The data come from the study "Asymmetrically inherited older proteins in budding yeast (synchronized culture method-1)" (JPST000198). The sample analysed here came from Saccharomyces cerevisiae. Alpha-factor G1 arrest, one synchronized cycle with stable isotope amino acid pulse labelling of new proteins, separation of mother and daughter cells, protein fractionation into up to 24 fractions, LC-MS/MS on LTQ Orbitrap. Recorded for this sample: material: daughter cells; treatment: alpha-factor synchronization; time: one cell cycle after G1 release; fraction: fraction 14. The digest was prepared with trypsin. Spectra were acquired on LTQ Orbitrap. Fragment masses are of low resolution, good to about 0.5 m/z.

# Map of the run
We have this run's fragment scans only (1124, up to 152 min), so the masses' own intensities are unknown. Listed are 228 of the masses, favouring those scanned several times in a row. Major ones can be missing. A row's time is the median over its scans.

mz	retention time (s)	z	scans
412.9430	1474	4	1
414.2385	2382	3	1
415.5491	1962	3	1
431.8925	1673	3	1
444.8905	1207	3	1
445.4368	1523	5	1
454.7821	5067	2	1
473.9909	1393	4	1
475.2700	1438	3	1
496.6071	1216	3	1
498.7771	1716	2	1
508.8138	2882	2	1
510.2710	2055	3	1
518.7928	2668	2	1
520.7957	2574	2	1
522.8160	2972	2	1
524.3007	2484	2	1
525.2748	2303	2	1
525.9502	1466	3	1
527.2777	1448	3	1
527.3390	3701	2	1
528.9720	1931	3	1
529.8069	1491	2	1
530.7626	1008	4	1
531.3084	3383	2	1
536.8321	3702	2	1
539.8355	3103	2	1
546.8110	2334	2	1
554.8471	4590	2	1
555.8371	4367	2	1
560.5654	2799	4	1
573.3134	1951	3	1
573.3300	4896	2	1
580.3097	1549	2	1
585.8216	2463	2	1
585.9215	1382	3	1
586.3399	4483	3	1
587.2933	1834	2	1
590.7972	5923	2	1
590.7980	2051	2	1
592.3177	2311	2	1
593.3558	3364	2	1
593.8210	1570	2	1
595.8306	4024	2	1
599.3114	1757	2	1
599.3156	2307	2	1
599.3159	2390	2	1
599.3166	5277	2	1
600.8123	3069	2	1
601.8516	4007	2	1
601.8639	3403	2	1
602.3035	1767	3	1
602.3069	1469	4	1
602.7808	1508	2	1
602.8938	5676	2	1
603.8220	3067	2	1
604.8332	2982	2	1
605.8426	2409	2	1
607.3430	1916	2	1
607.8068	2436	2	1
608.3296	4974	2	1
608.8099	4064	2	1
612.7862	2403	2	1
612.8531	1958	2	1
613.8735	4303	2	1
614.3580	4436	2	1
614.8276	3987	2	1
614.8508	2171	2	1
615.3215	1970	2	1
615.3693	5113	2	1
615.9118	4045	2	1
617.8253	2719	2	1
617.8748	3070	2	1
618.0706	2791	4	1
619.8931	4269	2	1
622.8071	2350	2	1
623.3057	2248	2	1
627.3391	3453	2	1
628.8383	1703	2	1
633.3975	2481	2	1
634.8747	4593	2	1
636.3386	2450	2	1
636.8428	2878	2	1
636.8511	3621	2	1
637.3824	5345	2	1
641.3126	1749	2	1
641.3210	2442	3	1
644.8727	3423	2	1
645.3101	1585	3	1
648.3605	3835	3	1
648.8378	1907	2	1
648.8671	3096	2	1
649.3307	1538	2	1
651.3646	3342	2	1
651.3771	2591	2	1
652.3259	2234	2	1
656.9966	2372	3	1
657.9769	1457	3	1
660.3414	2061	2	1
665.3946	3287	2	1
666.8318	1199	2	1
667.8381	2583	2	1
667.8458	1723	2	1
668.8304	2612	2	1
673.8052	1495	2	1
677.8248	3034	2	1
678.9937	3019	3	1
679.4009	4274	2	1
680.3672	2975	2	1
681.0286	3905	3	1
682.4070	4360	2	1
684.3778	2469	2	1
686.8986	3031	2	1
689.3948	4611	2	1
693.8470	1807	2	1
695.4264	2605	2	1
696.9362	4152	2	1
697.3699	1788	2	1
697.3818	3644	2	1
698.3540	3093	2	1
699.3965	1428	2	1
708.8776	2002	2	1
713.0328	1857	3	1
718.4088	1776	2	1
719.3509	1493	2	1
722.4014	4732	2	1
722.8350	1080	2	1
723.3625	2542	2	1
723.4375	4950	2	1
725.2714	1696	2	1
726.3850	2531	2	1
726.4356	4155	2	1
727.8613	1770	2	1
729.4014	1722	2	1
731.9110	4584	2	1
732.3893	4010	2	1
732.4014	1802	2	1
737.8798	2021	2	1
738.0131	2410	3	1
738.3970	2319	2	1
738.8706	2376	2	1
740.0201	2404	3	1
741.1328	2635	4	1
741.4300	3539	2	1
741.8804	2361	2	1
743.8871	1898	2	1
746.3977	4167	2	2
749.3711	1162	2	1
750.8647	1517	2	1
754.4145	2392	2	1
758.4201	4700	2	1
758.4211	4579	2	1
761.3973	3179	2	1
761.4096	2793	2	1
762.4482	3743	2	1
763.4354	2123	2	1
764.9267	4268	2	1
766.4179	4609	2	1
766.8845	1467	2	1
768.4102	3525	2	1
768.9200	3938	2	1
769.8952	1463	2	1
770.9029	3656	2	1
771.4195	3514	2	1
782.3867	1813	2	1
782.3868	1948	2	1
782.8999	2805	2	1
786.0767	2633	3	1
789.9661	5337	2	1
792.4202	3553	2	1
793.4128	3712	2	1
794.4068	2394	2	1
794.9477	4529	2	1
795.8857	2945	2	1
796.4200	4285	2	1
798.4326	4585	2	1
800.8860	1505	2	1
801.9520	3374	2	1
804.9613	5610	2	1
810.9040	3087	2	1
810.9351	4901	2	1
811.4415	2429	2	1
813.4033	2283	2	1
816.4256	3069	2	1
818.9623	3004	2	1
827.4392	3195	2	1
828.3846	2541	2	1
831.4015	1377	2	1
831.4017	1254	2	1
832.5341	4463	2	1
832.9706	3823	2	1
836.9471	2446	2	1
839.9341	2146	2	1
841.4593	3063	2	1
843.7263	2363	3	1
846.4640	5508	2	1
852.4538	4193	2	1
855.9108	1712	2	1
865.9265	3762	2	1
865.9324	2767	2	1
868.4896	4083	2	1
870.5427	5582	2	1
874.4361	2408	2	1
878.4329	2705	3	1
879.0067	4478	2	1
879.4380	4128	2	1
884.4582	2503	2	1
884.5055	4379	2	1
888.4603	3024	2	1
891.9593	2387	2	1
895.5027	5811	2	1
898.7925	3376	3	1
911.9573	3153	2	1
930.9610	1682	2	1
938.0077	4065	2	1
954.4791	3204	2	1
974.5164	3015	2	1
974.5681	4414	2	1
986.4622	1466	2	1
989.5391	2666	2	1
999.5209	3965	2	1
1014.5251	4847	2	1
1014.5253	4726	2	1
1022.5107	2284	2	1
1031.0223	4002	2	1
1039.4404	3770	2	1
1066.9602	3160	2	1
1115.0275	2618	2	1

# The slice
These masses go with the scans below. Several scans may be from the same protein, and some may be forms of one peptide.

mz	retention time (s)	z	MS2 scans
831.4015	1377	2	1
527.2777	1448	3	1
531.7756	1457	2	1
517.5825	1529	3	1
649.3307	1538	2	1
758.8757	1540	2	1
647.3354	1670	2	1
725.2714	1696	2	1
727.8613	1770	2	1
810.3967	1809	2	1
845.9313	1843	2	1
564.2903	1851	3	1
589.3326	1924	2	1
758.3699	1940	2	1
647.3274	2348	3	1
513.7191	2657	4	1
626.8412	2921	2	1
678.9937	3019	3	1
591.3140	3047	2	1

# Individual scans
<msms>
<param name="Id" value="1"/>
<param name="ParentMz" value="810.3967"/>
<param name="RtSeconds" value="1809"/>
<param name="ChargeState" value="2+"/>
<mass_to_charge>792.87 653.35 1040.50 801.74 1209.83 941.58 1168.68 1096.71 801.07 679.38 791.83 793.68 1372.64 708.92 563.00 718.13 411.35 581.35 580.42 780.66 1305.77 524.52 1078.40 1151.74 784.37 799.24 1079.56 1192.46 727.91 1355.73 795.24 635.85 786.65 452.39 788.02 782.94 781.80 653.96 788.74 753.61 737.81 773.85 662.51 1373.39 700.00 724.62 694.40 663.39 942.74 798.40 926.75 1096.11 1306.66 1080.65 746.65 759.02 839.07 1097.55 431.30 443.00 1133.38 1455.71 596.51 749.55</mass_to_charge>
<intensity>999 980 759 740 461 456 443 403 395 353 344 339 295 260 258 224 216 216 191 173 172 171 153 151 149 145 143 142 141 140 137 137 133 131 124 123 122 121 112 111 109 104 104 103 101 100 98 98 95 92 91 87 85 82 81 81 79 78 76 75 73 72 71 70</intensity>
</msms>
Peptide: NAEHQVC(+57.02)SGILYTK
ID confidence: near certain, 99%
Fragment matches: 411.35: y3, 452.39: b4, 524.52: y4, 580.42: b5, 596.51: b11-H2O²⁺, 653.35: y11²⁺, 662.51: b6-NH3, 679.38: b6, 694.40: y6, 718.13: y12²⁺, 753.61: y13²⁺, 801.74: prec-H2O²⁺, 941.58: y8, 942.74: y8 13C, 1040.50: y9, 1096.71: b10, 1097.55: b10 13C, 1151.74: y10-NH3, 1168.68: y10, 1209.83: b11, 1305.77: y11, 1306.66: y11 13C, 1355.73: b12-NH3, 1372.64: b12, 1455.71: b13-H2O

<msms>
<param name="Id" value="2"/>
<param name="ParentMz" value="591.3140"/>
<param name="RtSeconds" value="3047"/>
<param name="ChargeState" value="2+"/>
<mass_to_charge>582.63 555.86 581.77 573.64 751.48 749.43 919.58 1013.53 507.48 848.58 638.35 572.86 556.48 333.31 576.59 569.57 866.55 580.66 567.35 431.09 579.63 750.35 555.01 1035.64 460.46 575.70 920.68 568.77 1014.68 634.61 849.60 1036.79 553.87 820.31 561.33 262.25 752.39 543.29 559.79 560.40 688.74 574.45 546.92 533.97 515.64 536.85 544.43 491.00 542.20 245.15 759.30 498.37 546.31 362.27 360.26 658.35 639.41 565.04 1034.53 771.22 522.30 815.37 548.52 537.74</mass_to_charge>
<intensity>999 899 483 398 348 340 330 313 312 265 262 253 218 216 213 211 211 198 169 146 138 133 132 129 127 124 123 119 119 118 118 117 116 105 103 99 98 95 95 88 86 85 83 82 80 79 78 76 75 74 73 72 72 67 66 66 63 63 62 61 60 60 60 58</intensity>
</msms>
Peptide: APFDLFESKK
ID confidence: near certain, 99%
Fragment matches: 362.27: y3, 431.09: b4, 498.37: y8-H2O²⁺, 507.48: y8²⁺, 555.86: y9²⁺, 582.63: prec-H2O²⁺, 638.35: y5, 639.41: y5 13C, 751.48: y6, 752.39: y6 13C, 820.31: b7, 866.55: y7, 1013.53: y8, 1014.68: y8 13C, 1035.64: b9

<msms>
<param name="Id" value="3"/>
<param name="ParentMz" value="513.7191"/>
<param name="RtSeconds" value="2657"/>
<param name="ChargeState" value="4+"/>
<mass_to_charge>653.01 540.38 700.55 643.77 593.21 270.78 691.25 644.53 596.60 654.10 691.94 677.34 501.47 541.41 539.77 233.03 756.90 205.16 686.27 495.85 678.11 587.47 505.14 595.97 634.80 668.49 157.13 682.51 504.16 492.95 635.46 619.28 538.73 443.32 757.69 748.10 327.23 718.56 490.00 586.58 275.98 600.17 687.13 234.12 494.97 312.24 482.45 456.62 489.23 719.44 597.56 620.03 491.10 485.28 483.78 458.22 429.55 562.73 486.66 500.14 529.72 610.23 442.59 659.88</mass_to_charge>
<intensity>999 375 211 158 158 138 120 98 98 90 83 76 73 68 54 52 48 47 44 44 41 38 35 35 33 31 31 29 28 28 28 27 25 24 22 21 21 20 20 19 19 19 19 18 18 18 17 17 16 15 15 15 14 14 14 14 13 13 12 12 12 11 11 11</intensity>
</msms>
Peptide: DC(+57.02)C(+57.02)DYQHGYSIIPMHR
ID confidence: near certain, 99%
Fragment matches: 270.78: y4²⁺, 443.32: y3, 540.38: y4, 541.41: y4 13C, 593.21: y14³⁺, 643.77: b10²⁺, 653.01: y5, 654.10: y5 13C, 691.25: b11-H2O²⁺, 700.55: b11²⁺, 756.90: b12²⁺

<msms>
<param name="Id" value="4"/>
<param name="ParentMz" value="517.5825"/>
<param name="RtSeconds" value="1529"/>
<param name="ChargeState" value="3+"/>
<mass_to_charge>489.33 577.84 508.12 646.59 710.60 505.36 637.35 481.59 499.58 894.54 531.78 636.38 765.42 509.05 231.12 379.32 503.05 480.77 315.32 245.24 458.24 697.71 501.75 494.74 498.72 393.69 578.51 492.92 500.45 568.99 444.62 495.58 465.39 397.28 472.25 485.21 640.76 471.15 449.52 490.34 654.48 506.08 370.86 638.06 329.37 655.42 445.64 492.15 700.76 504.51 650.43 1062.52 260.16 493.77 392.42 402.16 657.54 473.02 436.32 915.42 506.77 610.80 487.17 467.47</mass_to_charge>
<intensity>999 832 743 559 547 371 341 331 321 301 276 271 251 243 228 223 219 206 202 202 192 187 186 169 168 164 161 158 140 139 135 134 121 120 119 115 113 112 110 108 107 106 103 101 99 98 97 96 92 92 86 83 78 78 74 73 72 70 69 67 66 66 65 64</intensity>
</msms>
Peptide: MKHPYEEFPTGSK
ID confidence: near certain, 99%
Fragment matches: 245.24: y5²⁺, 260.16: b2, 329.37: b5²⁺, 379.32: b3-H2O, 392.42: y4, 393.69: b6²⁺, 397.28: b3, 458.24: b7²⁺, 472.25: y5-NH3, 489.33: y5, 490.34: y5 13C, 531.78: b8²⁺, 568.99: y10-H2O²⁺, 577.84: y10²⁺, 636.38: y6, 637.35: y11-H2O²⁺, 646.59: y11²⁺, 650.43: b11-H2O²⁺, 657.54: b5, 710.60: y12²⁺, 765.42: y7, 894.54: y8, 915.42: b7, 1062.52: b8

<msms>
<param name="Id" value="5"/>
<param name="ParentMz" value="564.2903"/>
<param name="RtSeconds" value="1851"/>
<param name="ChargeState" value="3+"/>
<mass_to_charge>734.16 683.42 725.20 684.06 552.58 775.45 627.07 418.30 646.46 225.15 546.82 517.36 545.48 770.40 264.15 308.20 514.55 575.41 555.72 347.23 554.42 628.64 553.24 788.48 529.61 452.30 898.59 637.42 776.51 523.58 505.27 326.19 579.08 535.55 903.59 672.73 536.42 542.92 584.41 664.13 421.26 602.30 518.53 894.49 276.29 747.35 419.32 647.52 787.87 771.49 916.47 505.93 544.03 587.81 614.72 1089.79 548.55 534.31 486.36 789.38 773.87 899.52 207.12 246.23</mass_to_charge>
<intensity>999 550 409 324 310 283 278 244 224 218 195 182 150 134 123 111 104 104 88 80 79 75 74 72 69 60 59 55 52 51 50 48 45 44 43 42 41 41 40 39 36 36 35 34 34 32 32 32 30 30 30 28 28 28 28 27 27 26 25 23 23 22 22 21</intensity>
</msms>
Peptide: SHTIYWKEEVAATR
ID confidence: near certain, 99%
Fragment matches: 207.12: b2-H2O, 225.15: b2, 276.29: y2, 308.20: b3-H2O, 326.19: b3, 347.23: y3, 418.30: y4, 419.32: y4 13C, 421.26: b4-H2O, 452.30: y8²⁺, 514.55: b8-H2O²⁺, 517.36: y5, 518.53: y5 13C, 545.48: y9²⁺, 584.41: b5-H2O, 587.81: b9²⁺, 602.30: b5, 627.07: y10²⁺, 637.42: b10²⁺, 646.46: y6, 647.52: y6 13C, 683.42: y11²⁺, 725.20: y12-H2O²⁺, 734.16: y12²⁺, 770.40: b6-H2O, 771.49: b6-H2O 13C, 775.45: y7, 776.51: y7 13C, 788.48: b6, 789.38: b6 13C, 903.59: y8, 916.47: b7

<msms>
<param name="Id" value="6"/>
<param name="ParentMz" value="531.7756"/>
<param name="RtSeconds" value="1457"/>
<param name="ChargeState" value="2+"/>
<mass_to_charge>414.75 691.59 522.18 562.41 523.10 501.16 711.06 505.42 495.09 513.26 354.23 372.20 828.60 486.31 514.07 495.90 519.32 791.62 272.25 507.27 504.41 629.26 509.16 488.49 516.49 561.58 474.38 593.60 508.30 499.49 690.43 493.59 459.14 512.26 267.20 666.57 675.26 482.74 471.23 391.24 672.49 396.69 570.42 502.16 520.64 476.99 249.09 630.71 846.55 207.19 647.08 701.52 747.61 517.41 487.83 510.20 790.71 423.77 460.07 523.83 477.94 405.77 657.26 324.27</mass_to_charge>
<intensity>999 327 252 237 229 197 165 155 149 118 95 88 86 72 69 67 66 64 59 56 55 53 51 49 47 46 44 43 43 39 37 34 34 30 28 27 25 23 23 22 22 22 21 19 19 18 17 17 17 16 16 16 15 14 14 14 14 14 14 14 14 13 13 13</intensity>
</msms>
Peptide: SFHEGNLPR(+6.02)
ID confidence: near certain, 99%
Fragment matches: 354.23: b3-H2O, 372.20: b3, 391.24: y3, 414.75: y7²⁺, 501.16: b4, 502.16: b4 13C, 505.42: y4, 562.41: y5, 672.49: b6, 691.59: y6, 828.60: y7

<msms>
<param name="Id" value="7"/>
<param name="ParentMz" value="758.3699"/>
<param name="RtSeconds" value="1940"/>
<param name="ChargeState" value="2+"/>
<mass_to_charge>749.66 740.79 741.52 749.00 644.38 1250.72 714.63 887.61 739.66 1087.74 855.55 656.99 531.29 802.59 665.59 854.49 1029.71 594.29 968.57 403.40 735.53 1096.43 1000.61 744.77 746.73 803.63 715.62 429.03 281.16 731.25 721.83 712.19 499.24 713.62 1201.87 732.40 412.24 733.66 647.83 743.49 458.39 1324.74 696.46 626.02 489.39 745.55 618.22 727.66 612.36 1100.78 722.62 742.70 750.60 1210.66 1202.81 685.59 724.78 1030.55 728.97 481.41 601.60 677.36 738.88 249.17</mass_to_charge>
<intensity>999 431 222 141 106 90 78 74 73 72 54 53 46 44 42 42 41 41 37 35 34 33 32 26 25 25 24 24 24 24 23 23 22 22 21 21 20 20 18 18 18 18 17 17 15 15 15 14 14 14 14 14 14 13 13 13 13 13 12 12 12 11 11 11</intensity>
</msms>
Peptide: QHYSLQDLQNNR
ID confidence: near certain, 99%
Fragment matches: 403.40: y3, 412.24: b3-NH3, 499.24: b4-NH3, 531.29: y4, 644.38: y5, 741.52: y6-H2O, 742.70: y6-H2O 13C, 749.66: prec-H2O²⁺, 854.49: b7-H2O, 855.55: b7-NH3, 887.61: y7, 968.57: b8-NH3, 1000.61: y8, 1087.74: y9, 1250.72: y10

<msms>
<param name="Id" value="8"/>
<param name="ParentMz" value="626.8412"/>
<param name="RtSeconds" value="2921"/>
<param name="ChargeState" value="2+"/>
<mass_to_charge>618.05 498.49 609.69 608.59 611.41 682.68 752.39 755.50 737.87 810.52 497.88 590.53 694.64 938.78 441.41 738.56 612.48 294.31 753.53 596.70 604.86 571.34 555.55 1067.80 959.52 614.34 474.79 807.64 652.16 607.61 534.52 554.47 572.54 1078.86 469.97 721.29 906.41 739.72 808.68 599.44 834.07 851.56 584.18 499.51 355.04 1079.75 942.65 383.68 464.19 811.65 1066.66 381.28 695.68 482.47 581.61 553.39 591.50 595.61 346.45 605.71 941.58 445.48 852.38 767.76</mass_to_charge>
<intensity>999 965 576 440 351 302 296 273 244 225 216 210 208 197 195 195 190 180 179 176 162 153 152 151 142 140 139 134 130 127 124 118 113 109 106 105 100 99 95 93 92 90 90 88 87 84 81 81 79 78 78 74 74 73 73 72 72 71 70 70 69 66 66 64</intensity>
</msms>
Peptide: ANEQQAIGFLR(+6.02)
ID confidence: near certain, 99%
Fragment matches: 294.31: y2, 441.41: y3, 469.97: y8²⁺, 498.49: y4, 499.51: y4 13C, 534.52: y9²⁺, 553.39: b5-H2O, 571.34: b5, 611.41: y5, 618.05: prec-H2O²⁺, 682.68: y6, 755.50: b7, 810.52: y7, 811.65: y7 13C, 938.78: y8, 941.58: b9-H2O, 959.52: b9, 1067.80: y9

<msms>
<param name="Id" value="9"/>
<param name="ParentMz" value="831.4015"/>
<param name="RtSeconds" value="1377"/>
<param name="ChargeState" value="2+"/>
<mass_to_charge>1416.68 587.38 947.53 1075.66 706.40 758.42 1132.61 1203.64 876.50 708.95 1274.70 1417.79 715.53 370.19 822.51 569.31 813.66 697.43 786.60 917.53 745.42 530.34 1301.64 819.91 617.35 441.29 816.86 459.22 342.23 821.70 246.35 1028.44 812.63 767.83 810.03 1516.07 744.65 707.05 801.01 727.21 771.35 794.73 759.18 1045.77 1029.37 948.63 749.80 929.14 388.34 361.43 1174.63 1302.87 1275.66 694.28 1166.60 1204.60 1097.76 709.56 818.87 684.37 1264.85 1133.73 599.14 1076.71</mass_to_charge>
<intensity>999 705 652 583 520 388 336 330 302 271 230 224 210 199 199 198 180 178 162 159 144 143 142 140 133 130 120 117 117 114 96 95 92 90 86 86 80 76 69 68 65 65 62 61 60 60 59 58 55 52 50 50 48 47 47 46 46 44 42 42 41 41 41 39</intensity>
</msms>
Peptide: SYHAASQMAKPEDVK
ID confidence: near certain, 99%
Fragment matches: 246.35: y2, 361.43: y3, 370.19: b3-H2O, 388.34: b3, 441.29: b4-H2O, 459.22: b4, 530.34: b5, 569.31: y5-H2O, 587.38: y5, 617.35: b6, 697.43: y6-H2O or y13-H2O²⁺, 706.40: y13²⁺, 708.95: b13²⁺, 715.53: y6, 745.42: b7, 758.42: b14²⁺, 786.60: y7, 822.51: prec-H2O²⁺, 876.50: b8, 917.53: y8, 947.53: b9, 948.63: b9 13C, 1075.66: b10, 1076.71: b10 13C, 1132.61: y10, 1133.73: y10 13C, 1203.64: y11, 1204.60: y11 13C, 1274.70: y12, 1275.66: y12 13C, 1301.64: b12, 1416.68: b13, 1417.79: b13 13C

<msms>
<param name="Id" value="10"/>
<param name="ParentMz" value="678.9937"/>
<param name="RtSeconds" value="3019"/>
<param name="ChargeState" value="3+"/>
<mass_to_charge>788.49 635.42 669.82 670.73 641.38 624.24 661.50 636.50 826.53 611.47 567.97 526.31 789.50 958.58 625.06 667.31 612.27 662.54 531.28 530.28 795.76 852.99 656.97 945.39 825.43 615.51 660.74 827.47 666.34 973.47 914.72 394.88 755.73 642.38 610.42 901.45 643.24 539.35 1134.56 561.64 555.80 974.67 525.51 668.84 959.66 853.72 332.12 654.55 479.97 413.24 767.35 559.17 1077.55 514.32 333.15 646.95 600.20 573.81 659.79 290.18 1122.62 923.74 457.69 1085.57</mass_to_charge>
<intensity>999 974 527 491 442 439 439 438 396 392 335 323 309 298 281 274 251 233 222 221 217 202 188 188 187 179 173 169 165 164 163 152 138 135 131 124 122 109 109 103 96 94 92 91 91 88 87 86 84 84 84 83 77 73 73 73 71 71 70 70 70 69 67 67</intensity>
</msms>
Peptide: SDKDHIAFYGIFDGHGGAK
ID confidence: near certain, 99%
Fragment matches: 332.12: y4, 394.88: y8²⁺, 457.69: b8²⁺, 479.97: y10²⁺, 526.31: y6, 539.35: b9²⁺, 561.64: y11²⁺, 567.97: b10²⁺, 615.51: b11-H2O²⁺, 624.24: b11²⁺, 641.38: y7, 642.38: y7 13C, 755.73: b13²⁺, 767.35: b7, 788.49: y8, 789.50: y8 13C, 795.76: y15²⁺, 901.45: y9, 945.39: b18²⁺, 958.58: y10, 959.66: y10 13C, 1077.55: b9, 1134.56: b10

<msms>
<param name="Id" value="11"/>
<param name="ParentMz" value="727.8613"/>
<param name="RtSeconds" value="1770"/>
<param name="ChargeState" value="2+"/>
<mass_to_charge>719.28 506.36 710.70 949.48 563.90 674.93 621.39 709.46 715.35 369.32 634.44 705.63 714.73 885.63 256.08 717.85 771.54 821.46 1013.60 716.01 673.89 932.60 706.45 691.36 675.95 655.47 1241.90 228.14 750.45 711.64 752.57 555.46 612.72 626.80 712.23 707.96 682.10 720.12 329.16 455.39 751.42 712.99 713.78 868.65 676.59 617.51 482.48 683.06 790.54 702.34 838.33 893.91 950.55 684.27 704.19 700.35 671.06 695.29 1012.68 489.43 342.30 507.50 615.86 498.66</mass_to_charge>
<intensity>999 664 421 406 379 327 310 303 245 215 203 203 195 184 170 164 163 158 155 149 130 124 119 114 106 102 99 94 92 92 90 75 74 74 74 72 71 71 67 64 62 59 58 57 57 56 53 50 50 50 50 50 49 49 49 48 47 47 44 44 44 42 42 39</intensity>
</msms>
Peptide: NVDIQNHQPFSR
ID confidence: near certain, 99%
Fragment matches: 329.16: b3, 489.43: y4-NH3, 506.36: y4, 563.90: y9²⁺, 621.39: y10²⁺, 634.44: y5, 671.06: y11²⁺, 719.28: prec-H2O²⁺, 771.54: y6, 821.46: b7, 885.63: y7, 932.60: b8-NH3, 949.48: b8, 950.55: b8 13C, 1013.60: y8

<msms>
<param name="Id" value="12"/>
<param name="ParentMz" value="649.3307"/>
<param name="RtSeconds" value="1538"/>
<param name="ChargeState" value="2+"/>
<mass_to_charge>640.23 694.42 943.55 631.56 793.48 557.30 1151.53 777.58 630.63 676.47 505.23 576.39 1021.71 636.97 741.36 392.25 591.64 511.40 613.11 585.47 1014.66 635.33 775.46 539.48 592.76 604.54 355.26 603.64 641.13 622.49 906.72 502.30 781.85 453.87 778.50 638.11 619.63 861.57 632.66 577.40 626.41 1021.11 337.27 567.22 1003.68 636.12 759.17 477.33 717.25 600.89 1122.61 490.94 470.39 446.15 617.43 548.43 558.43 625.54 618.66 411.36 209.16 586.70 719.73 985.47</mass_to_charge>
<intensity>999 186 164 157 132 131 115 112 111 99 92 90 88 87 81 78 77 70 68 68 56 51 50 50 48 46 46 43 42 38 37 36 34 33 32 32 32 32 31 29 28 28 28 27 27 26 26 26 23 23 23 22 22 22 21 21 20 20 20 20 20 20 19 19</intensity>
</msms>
Peptide: LYDIVHSDAHK
ID confidence: near certain, 99%
Fragment matches: 337.27: y3-H2O, 355.26: y3, 392.25: b3, 453.87: y8²⁺, 470.39: y4, 477.33: a4, 505.23: b4, 511.40: y9²⁺, 557.30: y5, 558.43: y5 13C, 576.39: b10²⁺ or a5, 604.54: b5, 640.23: prec-H2O²⁺, 676.47: y6-H2O, 694.42: y6, 741.36: b6, 775.46: y7-H2O, 793.48: y7, 943.55: b8, 1003.68: y9-H2O, 1014.66: b9, 1021.71: y9, 1151.53: b10

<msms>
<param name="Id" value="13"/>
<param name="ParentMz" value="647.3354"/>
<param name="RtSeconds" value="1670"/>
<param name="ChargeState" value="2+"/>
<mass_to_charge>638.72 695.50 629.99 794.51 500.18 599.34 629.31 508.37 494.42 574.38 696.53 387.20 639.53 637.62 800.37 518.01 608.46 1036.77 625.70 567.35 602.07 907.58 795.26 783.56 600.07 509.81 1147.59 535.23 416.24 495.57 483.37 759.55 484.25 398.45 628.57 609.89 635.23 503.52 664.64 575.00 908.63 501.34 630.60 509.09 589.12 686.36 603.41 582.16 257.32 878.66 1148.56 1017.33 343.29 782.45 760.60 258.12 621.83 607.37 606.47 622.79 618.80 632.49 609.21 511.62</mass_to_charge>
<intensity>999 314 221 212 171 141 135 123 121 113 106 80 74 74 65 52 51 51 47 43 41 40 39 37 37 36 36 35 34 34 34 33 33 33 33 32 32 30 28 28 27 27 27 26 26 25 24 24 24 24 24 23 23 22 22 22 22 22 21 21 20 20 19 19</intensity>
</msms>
Peptide: C(+57.02)PELVSNPHLK
ID confidence: near certain, 99%
Fragment matches: 387.20: b3, 494.42: y4, 495.57: y4 13C, 500.18: b4, 501.34: b4 13C, 574.38: b10²⁺, 599.34: b5, 608.46: y5, 638.72: prec-H2O²⁺, 686.36: b6, 695.50: y6, 696.53: y6 13C, 782.45: b7-H2O, 794.51: y7, 800.37: b7, 907.58: y8, 908.63: y8 13C, 1036.77: y9, 1147.59: b10, 1148.56: b10 13C

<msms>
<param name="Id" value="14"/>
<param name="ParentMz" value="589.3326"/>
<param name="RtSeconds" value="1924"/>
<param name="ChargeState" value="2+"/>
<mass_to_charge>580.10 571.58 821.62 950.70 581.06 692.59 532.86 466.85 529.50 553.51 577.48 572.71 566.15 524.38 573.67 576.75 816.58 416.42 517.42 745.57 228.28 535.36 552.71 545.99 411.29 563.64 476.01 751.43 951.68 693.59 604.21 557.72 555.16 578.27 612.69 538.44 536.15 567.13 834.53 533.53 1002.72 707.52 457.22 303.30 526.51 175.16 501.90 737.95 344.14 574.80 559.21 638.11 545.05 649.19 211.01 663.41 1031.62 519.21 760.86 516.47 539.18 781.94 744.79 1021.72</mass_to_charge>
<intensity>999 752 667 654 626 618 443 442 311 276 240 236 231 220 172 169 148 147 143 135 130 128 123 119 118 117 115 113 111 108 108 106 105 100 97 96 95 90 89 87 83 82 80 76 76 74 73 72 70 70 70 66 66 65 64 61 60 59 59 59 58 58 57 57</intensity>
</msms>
Peptide: LNEEYLIKR
ID confidence: near certain, 99%
Fragment matches: 175.16: y1, 228.28: b2, 303.30: y2, 411.29: y6²⁺, 416.42: y3, 466.85: y7-H2O²⁺, 476.01: y7²⁺, 529.50: y4, 532.86: y8²⁺, 580.10: prec-H2O²⁺, 692.59: y5, 693.59: y5 13C, 821.62: y6, 950.70: y7, 951.68: y7 13C

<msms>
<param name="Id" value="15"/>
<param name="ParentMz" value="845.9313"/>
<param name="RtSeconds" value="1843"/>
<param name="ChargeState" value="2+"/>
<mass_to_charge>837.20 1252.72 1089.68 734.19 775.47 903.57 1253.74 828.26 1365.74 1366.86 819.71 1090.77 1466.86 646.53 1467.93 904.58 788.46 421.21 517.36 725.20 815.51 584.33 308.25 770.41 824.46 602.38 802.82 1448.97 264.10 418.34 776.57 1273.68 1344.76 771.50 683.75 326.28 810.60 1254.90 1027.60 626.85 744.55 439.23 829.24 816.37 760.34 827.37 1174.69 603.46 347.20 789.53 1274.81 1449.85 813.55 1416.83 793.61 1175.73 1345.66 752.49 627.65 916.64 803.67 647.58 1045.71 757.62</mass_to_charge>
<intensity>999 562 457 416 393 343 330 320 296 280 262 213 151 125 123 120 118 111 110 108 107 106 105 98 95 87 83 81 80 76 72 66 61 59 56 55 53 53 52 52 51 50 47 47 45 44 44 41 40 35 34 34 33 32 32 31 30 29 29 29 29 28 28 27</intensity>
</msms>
Same neutral mass as scan 5, in a different charge state and at about the same time. The peaks in common include that scan's y3, y4, y5, y6, y7, y8, y10²⁺ and y12²⁺.
Peptide: SHTIYWKEEVAATR
ID confidence: near certain, 99%
Fragment matches: 308.25: b3-H2O, 326.28: b3, 347.20: y3, 418.34: y4, 421.21: b4-H2O, 439.23: b4, 517.36: y5, 584.33: b5-H2O, 602.38: b5, 603.46: b5 13C, 626.85: y10²⁺, 646.53: y6, 647.58: y6 13C, 725.20: y12-H2O²⁺, 734.19: y12²⁺, 770.41: b6-H2O, 771.50: b6-H2O 13C, 775.47: y7, 776.57: y7 13C, 788.46: b6, 789.53: b6 13C, 802.82: y13²⁺, 837.20: prec-H2O²⁺, 903.57: y8, 904.58: y8 13C, 916.64: b7, 1027.60: b8-H2O, 1045.71: b8, 1089.68: y9, 1090.77: y9 13C, 1174.69: b9, 1175.73: b9 13C, 1252.72: y10, 1253.74: y10 13C, 1273.68: b10, 1274.81: b10 13C, 1344.76: b11, 1345.66: b11 13C, 1365.74: y11, 1366.86: y11 13C, 1466.86: y12, 1467.93: y12 13C

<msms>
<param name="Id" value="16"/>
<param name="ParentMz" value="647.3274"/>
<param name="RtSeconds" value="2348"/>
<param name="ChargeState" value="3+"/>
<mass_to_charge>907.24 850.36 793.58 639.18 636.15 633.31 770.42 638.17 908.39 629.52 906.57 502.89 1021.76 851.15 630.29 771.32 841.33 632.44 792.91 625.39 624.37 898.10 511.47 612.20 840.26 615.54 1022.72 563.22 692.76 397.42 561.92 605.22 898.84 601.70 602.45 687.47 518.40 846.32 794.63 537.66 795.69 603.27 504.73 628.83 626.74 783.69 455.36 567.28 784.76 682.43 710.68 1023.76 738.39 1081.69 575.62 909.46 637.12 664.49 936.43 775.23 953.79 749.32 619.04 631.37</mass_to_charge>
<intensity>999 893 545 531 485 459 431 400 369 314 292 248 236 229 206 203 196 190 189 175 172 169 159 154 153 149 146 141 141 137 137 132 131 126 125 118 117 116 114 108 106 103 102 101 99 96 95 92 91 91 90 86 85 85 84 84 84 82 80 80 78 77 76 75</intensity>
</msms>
Peptide: KIDSIIHEHEAYWNGK
ID confidence: near certain, 99%
Fragment matches: 502.89: y8²⁺, 567.28: y9²⁺ or y14³⁺, 636.15: y10²⁺, 738.39: y6, 749.32: y12²⁺, 850.36: y14²⁺, 906.57: y15²⁺, 936.43: b8

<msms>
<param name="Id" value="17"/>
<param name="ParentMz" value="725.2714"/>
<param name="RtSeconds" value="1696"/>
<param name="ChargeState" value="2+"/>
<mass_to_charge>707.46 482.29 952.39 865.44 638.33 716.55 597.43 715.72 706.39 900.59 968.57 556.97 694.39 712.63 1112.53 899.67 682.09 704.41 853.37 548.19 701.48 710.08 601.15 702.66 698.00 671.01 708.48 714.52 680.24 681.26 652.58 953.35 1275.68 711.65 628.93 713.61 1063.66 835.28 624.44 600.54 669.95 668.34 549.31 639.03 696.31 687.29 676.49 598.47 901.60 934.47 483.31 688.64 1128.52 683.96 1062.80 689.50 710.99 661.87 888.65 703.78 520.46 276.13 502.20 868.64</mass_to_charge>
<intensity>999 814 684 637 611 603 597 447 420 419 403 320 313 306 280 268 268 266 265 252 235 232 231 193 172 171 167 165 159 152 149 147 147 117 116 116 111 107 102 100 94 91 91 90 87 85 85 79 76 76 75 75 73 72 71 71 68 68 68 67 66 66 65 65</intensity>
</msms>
Peptide: SSYC(+57.02)SHMDC(+57.02)FR
ID confidence: near certain, 99%
Fragment matches: 482.29: y3, 483.31: y3 13C, 556.97: y8²⁺, 597.43: y4, 598.47: y4 13C, 638.33: y9²⁺ or b10²⁺, 682.09: y10²⁺, 704.41: b6-H2O, 716.55: prec-H2O²⁺, 835.28: b7-H2O, 853.37: b7, 865.44: y6, 934.47: y7-H2O, 952.39: y7, 953.35: y7 13C, 1112.53: y8, 1128.52: b9, 1275.68: y9 or b10

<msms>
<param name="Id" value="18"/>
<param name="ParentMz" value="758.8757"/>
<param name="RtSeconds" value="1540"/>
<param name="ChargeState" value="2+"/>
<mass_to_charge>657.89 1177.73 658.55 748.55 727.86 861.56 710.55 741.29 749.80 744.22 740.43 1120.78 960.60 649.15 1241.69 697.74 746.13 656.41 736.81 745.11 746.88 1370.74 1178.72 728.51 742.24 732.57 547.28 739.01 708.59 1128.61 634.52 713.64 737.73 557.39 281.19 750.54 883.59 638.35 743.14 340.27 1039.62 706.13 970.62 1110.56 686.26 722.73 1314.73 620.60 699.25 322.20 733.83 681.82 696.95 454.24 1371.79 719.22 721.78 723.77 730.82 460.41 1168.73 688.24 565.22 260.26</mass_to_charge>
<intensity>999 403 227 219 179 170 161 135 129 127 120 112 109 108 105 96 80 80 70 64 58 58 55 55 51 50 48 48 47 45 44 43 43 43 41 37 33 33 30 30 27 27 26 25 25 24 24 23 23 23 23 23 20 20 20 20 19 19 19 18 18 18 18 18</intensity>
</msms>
Peptide: TTHGC(+57.02)VINSSAIEK
ID confidence: near certain, 99%
Fragment matches: 322.20: b3-H2O, 340.27: b3, 460.41: y4, 547.28: y5, 557.39: b5, 634.52: y6, 638.35: b6-H2O, 649.15: y12-H2O²⁺, 656.41: b6, 657.89: y12²⁺, 708.59: y13²⁺, 748.55: y7, 861.56: y8, 883.59: b8, 960.60: y9, 970.62: b9, 1039.62: b10-H2O, 1110.56: b11-H2O, 1120.78: y10, 1128.61: b11, 1177.73: y11, 1178.72: y11 13C, 1241.69: b12, 1314.73: y12, 1370.74: b13, 1371.79: b13 13C

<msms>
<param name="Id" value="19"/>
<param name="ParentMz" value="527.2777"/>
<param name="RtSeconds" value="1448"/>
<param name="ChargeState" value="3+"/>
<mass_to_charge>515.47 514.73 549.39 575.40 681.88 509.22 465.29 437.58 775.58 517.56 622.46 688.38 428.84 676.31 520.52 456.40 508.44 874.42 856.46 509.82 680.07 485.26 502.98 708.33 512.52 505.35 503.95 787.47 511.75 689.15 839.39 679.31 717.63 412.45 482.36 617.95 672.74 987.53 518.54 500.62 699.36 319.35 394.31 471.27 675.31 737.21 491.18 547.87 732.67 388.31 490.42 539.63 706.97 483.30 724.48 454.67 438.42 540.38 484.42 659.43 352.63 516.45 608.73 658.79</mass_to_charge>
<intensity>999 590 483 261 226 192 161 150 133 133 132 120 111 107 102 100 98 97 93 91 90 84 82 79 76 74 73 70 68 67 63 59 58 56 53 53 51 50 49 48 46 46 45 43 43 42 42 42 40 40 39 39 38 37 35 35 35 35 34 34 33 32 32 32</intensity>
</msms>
Peptide: ESEHPPQSILHTAK(+6.02)
ID confidence: near certain, 99%
Fragment matches: 388.31: y7²⁺, 465.29: b4-H2O, 549.39: y10²⁺, 575.40: y5, 617.95: y11²⁺, 688.38: y6, 775.58: y7, 874.42: b8-H2O

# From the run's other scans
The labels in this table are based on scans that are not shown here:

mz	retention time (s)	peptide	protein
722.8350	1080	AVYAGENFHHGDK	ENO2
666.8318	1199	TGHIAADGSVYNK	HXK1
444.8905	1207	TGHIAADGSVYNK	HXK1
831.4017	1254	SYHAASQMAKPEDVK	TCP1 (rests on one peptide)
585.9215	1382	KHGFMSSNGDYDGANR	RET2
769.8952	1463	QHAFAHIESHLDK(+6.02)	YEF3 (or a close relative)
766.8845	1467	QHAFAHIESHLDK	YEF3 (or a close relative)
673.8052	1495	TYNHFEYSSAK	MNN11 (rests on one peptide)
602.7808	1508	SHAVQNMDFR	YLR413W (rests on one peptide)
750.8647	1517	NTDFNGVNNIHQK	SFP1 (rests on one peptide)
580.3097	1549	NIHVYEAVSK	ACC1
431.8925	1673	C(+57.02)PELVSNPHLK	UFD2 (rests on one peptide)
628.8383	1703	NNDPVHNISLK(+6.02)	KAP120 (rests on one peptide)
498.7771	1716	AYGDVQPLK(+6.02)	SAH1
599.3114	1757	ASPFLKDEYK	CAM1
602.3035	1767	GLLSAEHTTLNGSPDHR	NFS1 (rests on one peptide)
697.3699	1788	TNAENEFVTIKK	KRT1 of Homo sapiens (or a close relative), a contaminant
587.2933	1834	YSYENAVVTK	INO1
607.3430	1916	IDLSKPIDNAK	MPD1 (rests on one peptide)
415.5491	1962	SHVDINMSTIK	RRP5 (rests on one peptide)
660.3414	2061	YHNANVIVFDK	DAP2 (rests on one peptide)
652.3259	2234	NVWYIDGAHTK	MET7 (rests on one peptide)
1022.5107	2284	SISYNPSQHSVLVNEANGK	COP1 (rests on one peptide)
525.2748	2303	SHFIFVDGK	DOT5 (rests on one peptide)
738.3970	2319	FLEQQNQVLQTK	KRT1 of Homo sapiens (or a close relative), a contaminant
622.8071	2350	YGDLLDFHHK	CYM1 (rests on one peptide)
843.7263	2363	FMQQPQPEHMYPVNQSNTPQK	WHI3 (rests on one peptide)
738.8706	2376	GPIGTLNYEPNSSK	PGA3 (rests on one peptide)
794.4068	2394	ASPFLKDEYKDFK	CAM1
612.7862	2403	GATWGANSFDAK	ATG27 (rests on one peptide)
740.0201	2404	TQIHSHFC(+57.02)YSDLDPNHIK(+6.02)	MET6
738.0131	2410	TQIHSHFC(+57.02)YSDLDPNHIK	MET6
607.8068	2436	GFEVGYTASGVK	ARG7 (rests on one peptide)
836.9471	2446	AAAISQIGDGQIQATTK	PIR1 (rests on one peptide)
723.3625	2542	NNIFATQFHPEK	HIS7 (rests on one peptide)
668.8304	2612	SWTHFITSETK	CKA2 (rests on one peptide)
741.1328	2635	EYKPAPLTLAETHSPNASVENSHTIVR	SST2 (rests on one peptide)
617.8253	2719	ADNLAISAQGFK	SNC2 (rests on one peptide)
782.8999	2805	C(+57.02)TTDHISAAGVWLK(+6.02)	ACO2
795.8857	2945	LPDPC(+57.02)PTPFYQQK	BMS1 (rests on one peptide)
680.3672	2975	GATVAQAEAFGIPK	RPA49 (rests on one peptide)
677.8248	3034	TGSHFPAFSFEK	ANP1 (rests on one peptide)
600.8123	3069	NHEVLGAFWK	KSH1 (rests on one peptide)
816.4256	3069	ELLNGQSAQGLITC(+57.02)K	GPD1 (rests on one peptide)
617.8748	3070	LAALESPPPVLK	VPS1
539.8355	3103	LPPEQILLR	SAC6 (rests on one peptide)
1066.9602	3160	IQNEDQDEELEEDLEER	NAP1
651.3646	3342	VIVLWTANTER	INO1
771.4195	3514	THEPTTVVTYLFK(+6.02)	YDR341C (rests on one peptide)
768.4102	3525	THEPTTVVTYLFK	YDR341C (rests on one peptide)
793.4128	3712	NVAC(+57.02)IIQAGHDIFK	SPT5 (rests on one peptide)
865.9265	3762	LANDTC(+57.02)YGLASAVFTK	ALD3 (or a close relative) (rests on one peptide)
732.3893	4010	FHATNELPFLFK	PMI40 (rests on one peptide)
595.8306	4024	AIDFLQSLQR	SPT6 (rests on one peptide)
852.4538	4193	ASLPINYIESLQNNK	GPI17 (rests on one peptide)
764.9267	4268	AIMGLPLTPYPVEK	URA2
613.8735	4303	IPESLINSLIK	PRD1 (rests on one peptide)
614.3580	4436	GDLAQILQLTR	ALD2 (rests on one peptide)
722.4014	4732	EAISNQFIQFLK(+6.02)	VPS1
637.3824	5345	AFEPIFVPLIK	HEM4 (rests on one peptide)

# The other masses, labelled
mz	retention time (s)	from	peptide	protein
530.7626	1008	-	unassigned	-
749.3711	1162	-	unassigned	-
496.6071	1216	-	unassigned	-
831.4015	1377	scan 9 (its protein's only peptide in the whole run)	SYHAASQMAKPEDVK	TCP1 (rests on one peptide)
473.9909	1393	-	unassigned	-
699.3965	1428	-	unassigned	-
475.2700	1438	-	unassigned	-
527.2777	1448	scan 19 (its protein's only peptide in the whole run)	ESEHPPQSILHTAK(+6.02)	DST1 (rests on one peptide)
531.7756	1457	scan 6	SFHEGNLPR(+6.02)	PTC2
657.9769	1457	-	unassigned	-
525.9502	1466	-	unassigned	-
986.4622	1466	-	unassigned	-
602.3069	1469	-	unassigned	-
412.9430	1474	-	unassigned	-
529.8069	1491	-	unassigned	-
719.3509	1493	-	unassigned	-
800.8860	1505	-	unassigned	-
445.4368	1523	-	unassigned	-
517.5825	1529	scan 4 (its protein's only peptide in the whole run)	MKHPYEEFPTGSK	VTS1 (rests on one peptide)
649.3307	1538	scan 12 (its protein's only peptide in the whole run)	LYDIVHSDAHK	CDC28 (rests on one peptide)
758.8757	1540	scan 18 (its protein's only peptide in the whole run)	TTHGC(+57.02)VINSSAIEK	UGA2 (rests on one peptide)
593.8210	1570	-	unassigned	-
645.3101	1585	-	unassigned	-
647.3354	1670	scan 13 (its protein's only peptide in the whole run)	C(+57.02)PELVSNPHLK	UFD2 (rests on one peptide)
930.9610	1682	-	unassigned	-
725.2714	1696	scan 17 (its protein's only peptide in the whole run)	SSYC(+57.02)SHMDC(+57.02)FR	POL2 (rests on one peptide)
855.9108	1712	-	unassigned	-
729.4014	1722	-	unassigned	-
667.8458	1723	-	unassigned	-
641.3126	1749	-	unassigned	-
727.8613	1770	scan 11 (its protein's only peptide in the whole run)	NVDIQNHQPFSR	HOS4 (rests on one peptide)
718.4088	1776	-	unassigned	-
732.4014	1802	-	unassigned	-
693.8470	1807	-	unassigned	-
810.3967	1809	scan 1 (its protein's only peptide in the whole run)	NAEHQVC(+57.02)SGILYTK	OPY1 (rests on one peptide)
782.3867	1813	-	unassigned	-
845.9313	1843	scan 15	SHTIYWKEEVAATR	ACC1
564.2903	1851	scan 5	SHTIYWKEEVAATR	ACC1
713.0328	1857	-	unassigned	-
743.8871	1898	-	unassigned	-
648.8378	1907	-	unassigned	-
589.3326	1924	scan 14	LNEEYLIKR	ACC1
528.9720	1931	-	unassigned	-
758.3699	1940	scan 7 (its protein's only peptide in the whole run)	QHYSLQDLQNNR	KAP104 (rests on one peptide)
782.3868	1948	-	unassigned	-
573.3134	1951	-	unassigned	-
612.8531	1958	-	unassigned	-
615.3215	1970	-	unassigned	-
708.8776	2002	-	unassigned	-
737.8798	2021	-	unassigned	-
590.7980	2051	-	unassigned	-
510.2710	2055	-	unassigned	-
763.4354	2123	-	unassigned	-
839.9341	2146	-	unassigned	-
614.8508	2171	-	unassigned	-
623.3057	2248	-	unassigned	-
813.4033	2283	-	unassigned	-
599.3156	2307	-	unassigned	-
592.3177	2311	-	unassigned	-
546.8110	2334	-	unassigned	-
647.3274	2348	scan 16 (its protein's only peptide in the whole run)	KIDSIIHEHEAYWNGK	YBR056W (rests on one peptide)
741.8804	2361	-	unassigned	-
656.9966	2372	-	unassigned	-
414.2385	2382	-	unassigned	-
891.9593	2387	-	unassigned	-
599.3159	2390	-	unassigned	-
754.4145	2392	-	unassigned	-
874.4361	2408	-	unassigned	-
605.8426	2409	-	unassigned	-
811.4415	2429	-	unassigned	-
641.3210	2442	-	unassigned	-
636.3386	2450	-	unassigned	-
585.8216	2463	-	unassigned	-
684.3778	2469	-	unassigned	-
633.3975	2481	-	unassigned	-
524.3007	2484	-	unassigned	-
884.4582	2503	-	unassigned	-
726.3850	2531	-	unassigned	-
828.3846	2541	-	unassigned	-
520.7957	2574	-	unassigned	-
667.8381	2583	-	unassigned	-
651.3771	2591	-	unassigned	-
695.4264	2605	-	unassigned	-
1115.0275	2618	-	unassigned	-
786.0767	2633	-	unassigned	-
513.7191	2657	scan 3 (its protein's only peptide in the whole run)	DC(+57.02)C(+57.02)DYQHGYSIIPMHR	NRD1 (rests on one peptide)
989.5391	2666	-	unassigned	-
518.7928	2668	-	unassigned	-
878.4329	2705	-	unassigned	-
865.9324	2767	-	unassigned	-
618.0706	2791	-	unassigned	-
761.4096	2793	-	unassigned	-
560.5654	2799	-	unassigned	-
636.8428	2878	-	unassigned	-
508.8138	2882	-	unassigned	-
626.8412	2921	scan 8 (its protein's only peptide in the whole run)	ANEQQAIGFLR(+6.02)	NAM7 (rests on one peptide)
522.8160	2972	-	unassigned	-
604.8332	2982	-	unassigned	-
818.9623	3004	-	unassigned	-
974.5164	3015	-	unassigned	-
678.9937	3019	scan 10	SDKDHIAFYGIFDGHGGAK	PTC2
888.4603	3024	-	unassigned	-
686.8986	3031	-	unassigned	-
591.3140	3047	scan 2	APFDLFESKK	HSC82 (or a close relative)
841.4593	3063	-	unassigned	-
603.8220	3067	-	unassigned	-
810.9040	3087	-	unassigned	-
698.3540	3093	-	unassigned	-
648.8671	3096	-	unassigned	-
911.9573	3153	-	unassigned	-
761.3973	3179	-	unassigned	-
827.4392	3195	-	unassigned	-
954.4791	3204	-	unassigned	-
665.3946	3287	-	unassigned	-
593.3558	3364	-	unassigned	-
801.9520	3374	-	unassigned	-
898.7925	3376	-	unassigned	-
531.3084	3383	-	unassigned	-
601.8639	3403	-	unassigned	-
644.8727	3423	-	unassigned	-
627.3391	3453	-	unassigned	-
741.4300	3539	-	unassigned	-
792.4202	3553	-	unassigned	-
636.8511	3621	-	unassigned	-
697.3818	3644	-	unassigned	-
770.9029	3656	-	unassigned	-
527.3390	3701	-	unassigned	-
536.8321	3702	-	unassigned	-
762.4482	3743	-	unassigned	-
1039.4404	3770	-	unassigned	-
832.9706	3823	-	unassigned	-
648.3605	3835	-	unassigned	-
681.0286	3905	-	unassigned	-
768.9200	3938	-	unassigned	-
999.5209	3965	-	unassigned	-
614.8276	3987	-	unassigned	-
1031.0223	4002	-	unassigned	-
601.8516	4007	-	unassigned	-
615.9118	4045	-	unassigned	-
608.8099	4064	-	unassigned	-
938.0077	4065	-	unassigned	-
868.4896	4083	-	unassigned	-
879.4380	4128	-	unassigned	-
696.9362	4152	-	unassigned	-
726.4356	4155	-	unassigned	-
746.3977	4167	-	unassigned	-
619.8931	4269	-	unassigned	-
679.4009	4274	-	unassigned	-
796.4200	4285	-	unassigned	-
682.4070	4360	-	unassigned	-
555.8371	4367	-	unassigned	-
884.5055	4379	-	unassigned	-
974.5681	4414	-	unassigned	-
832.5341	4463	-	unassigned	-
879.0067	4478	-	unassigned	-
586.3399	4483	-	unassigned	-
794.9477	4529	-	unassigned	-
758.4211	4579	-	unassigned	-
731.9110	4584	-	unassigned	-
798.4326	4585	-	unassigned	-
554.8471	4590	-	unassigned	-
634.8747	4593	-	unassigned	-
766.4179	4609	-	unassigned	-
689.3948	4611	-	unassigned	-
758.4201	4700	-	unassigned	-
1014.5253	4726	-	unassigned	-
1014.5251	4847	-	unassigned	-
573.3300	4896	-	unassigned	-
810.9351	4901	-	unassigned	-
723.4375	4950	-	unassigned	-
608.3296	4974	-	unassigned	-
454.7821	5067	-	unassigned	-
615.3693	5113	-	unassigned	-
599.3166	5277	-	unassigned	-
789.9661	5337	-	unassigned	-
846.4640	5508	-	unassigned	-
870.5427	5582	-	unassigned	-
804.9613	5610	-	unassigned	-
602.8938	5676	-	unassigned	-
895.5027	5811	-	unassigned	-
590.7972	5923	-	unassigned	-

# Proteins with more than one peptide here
- Scans 5, 14 and 15: 2 peptides of Acetyl-CoA carboxylase (ACC1, Q00955). These scans cover residues 671-684 and 2130-2138 of its 2233 residues.
- Scans 6 and 10: 2 peptides of Protein phosphatase 2C homolog 2 (PTC2, P39966). These scans cover residues 50-68 and 86-94 of its 464 residues.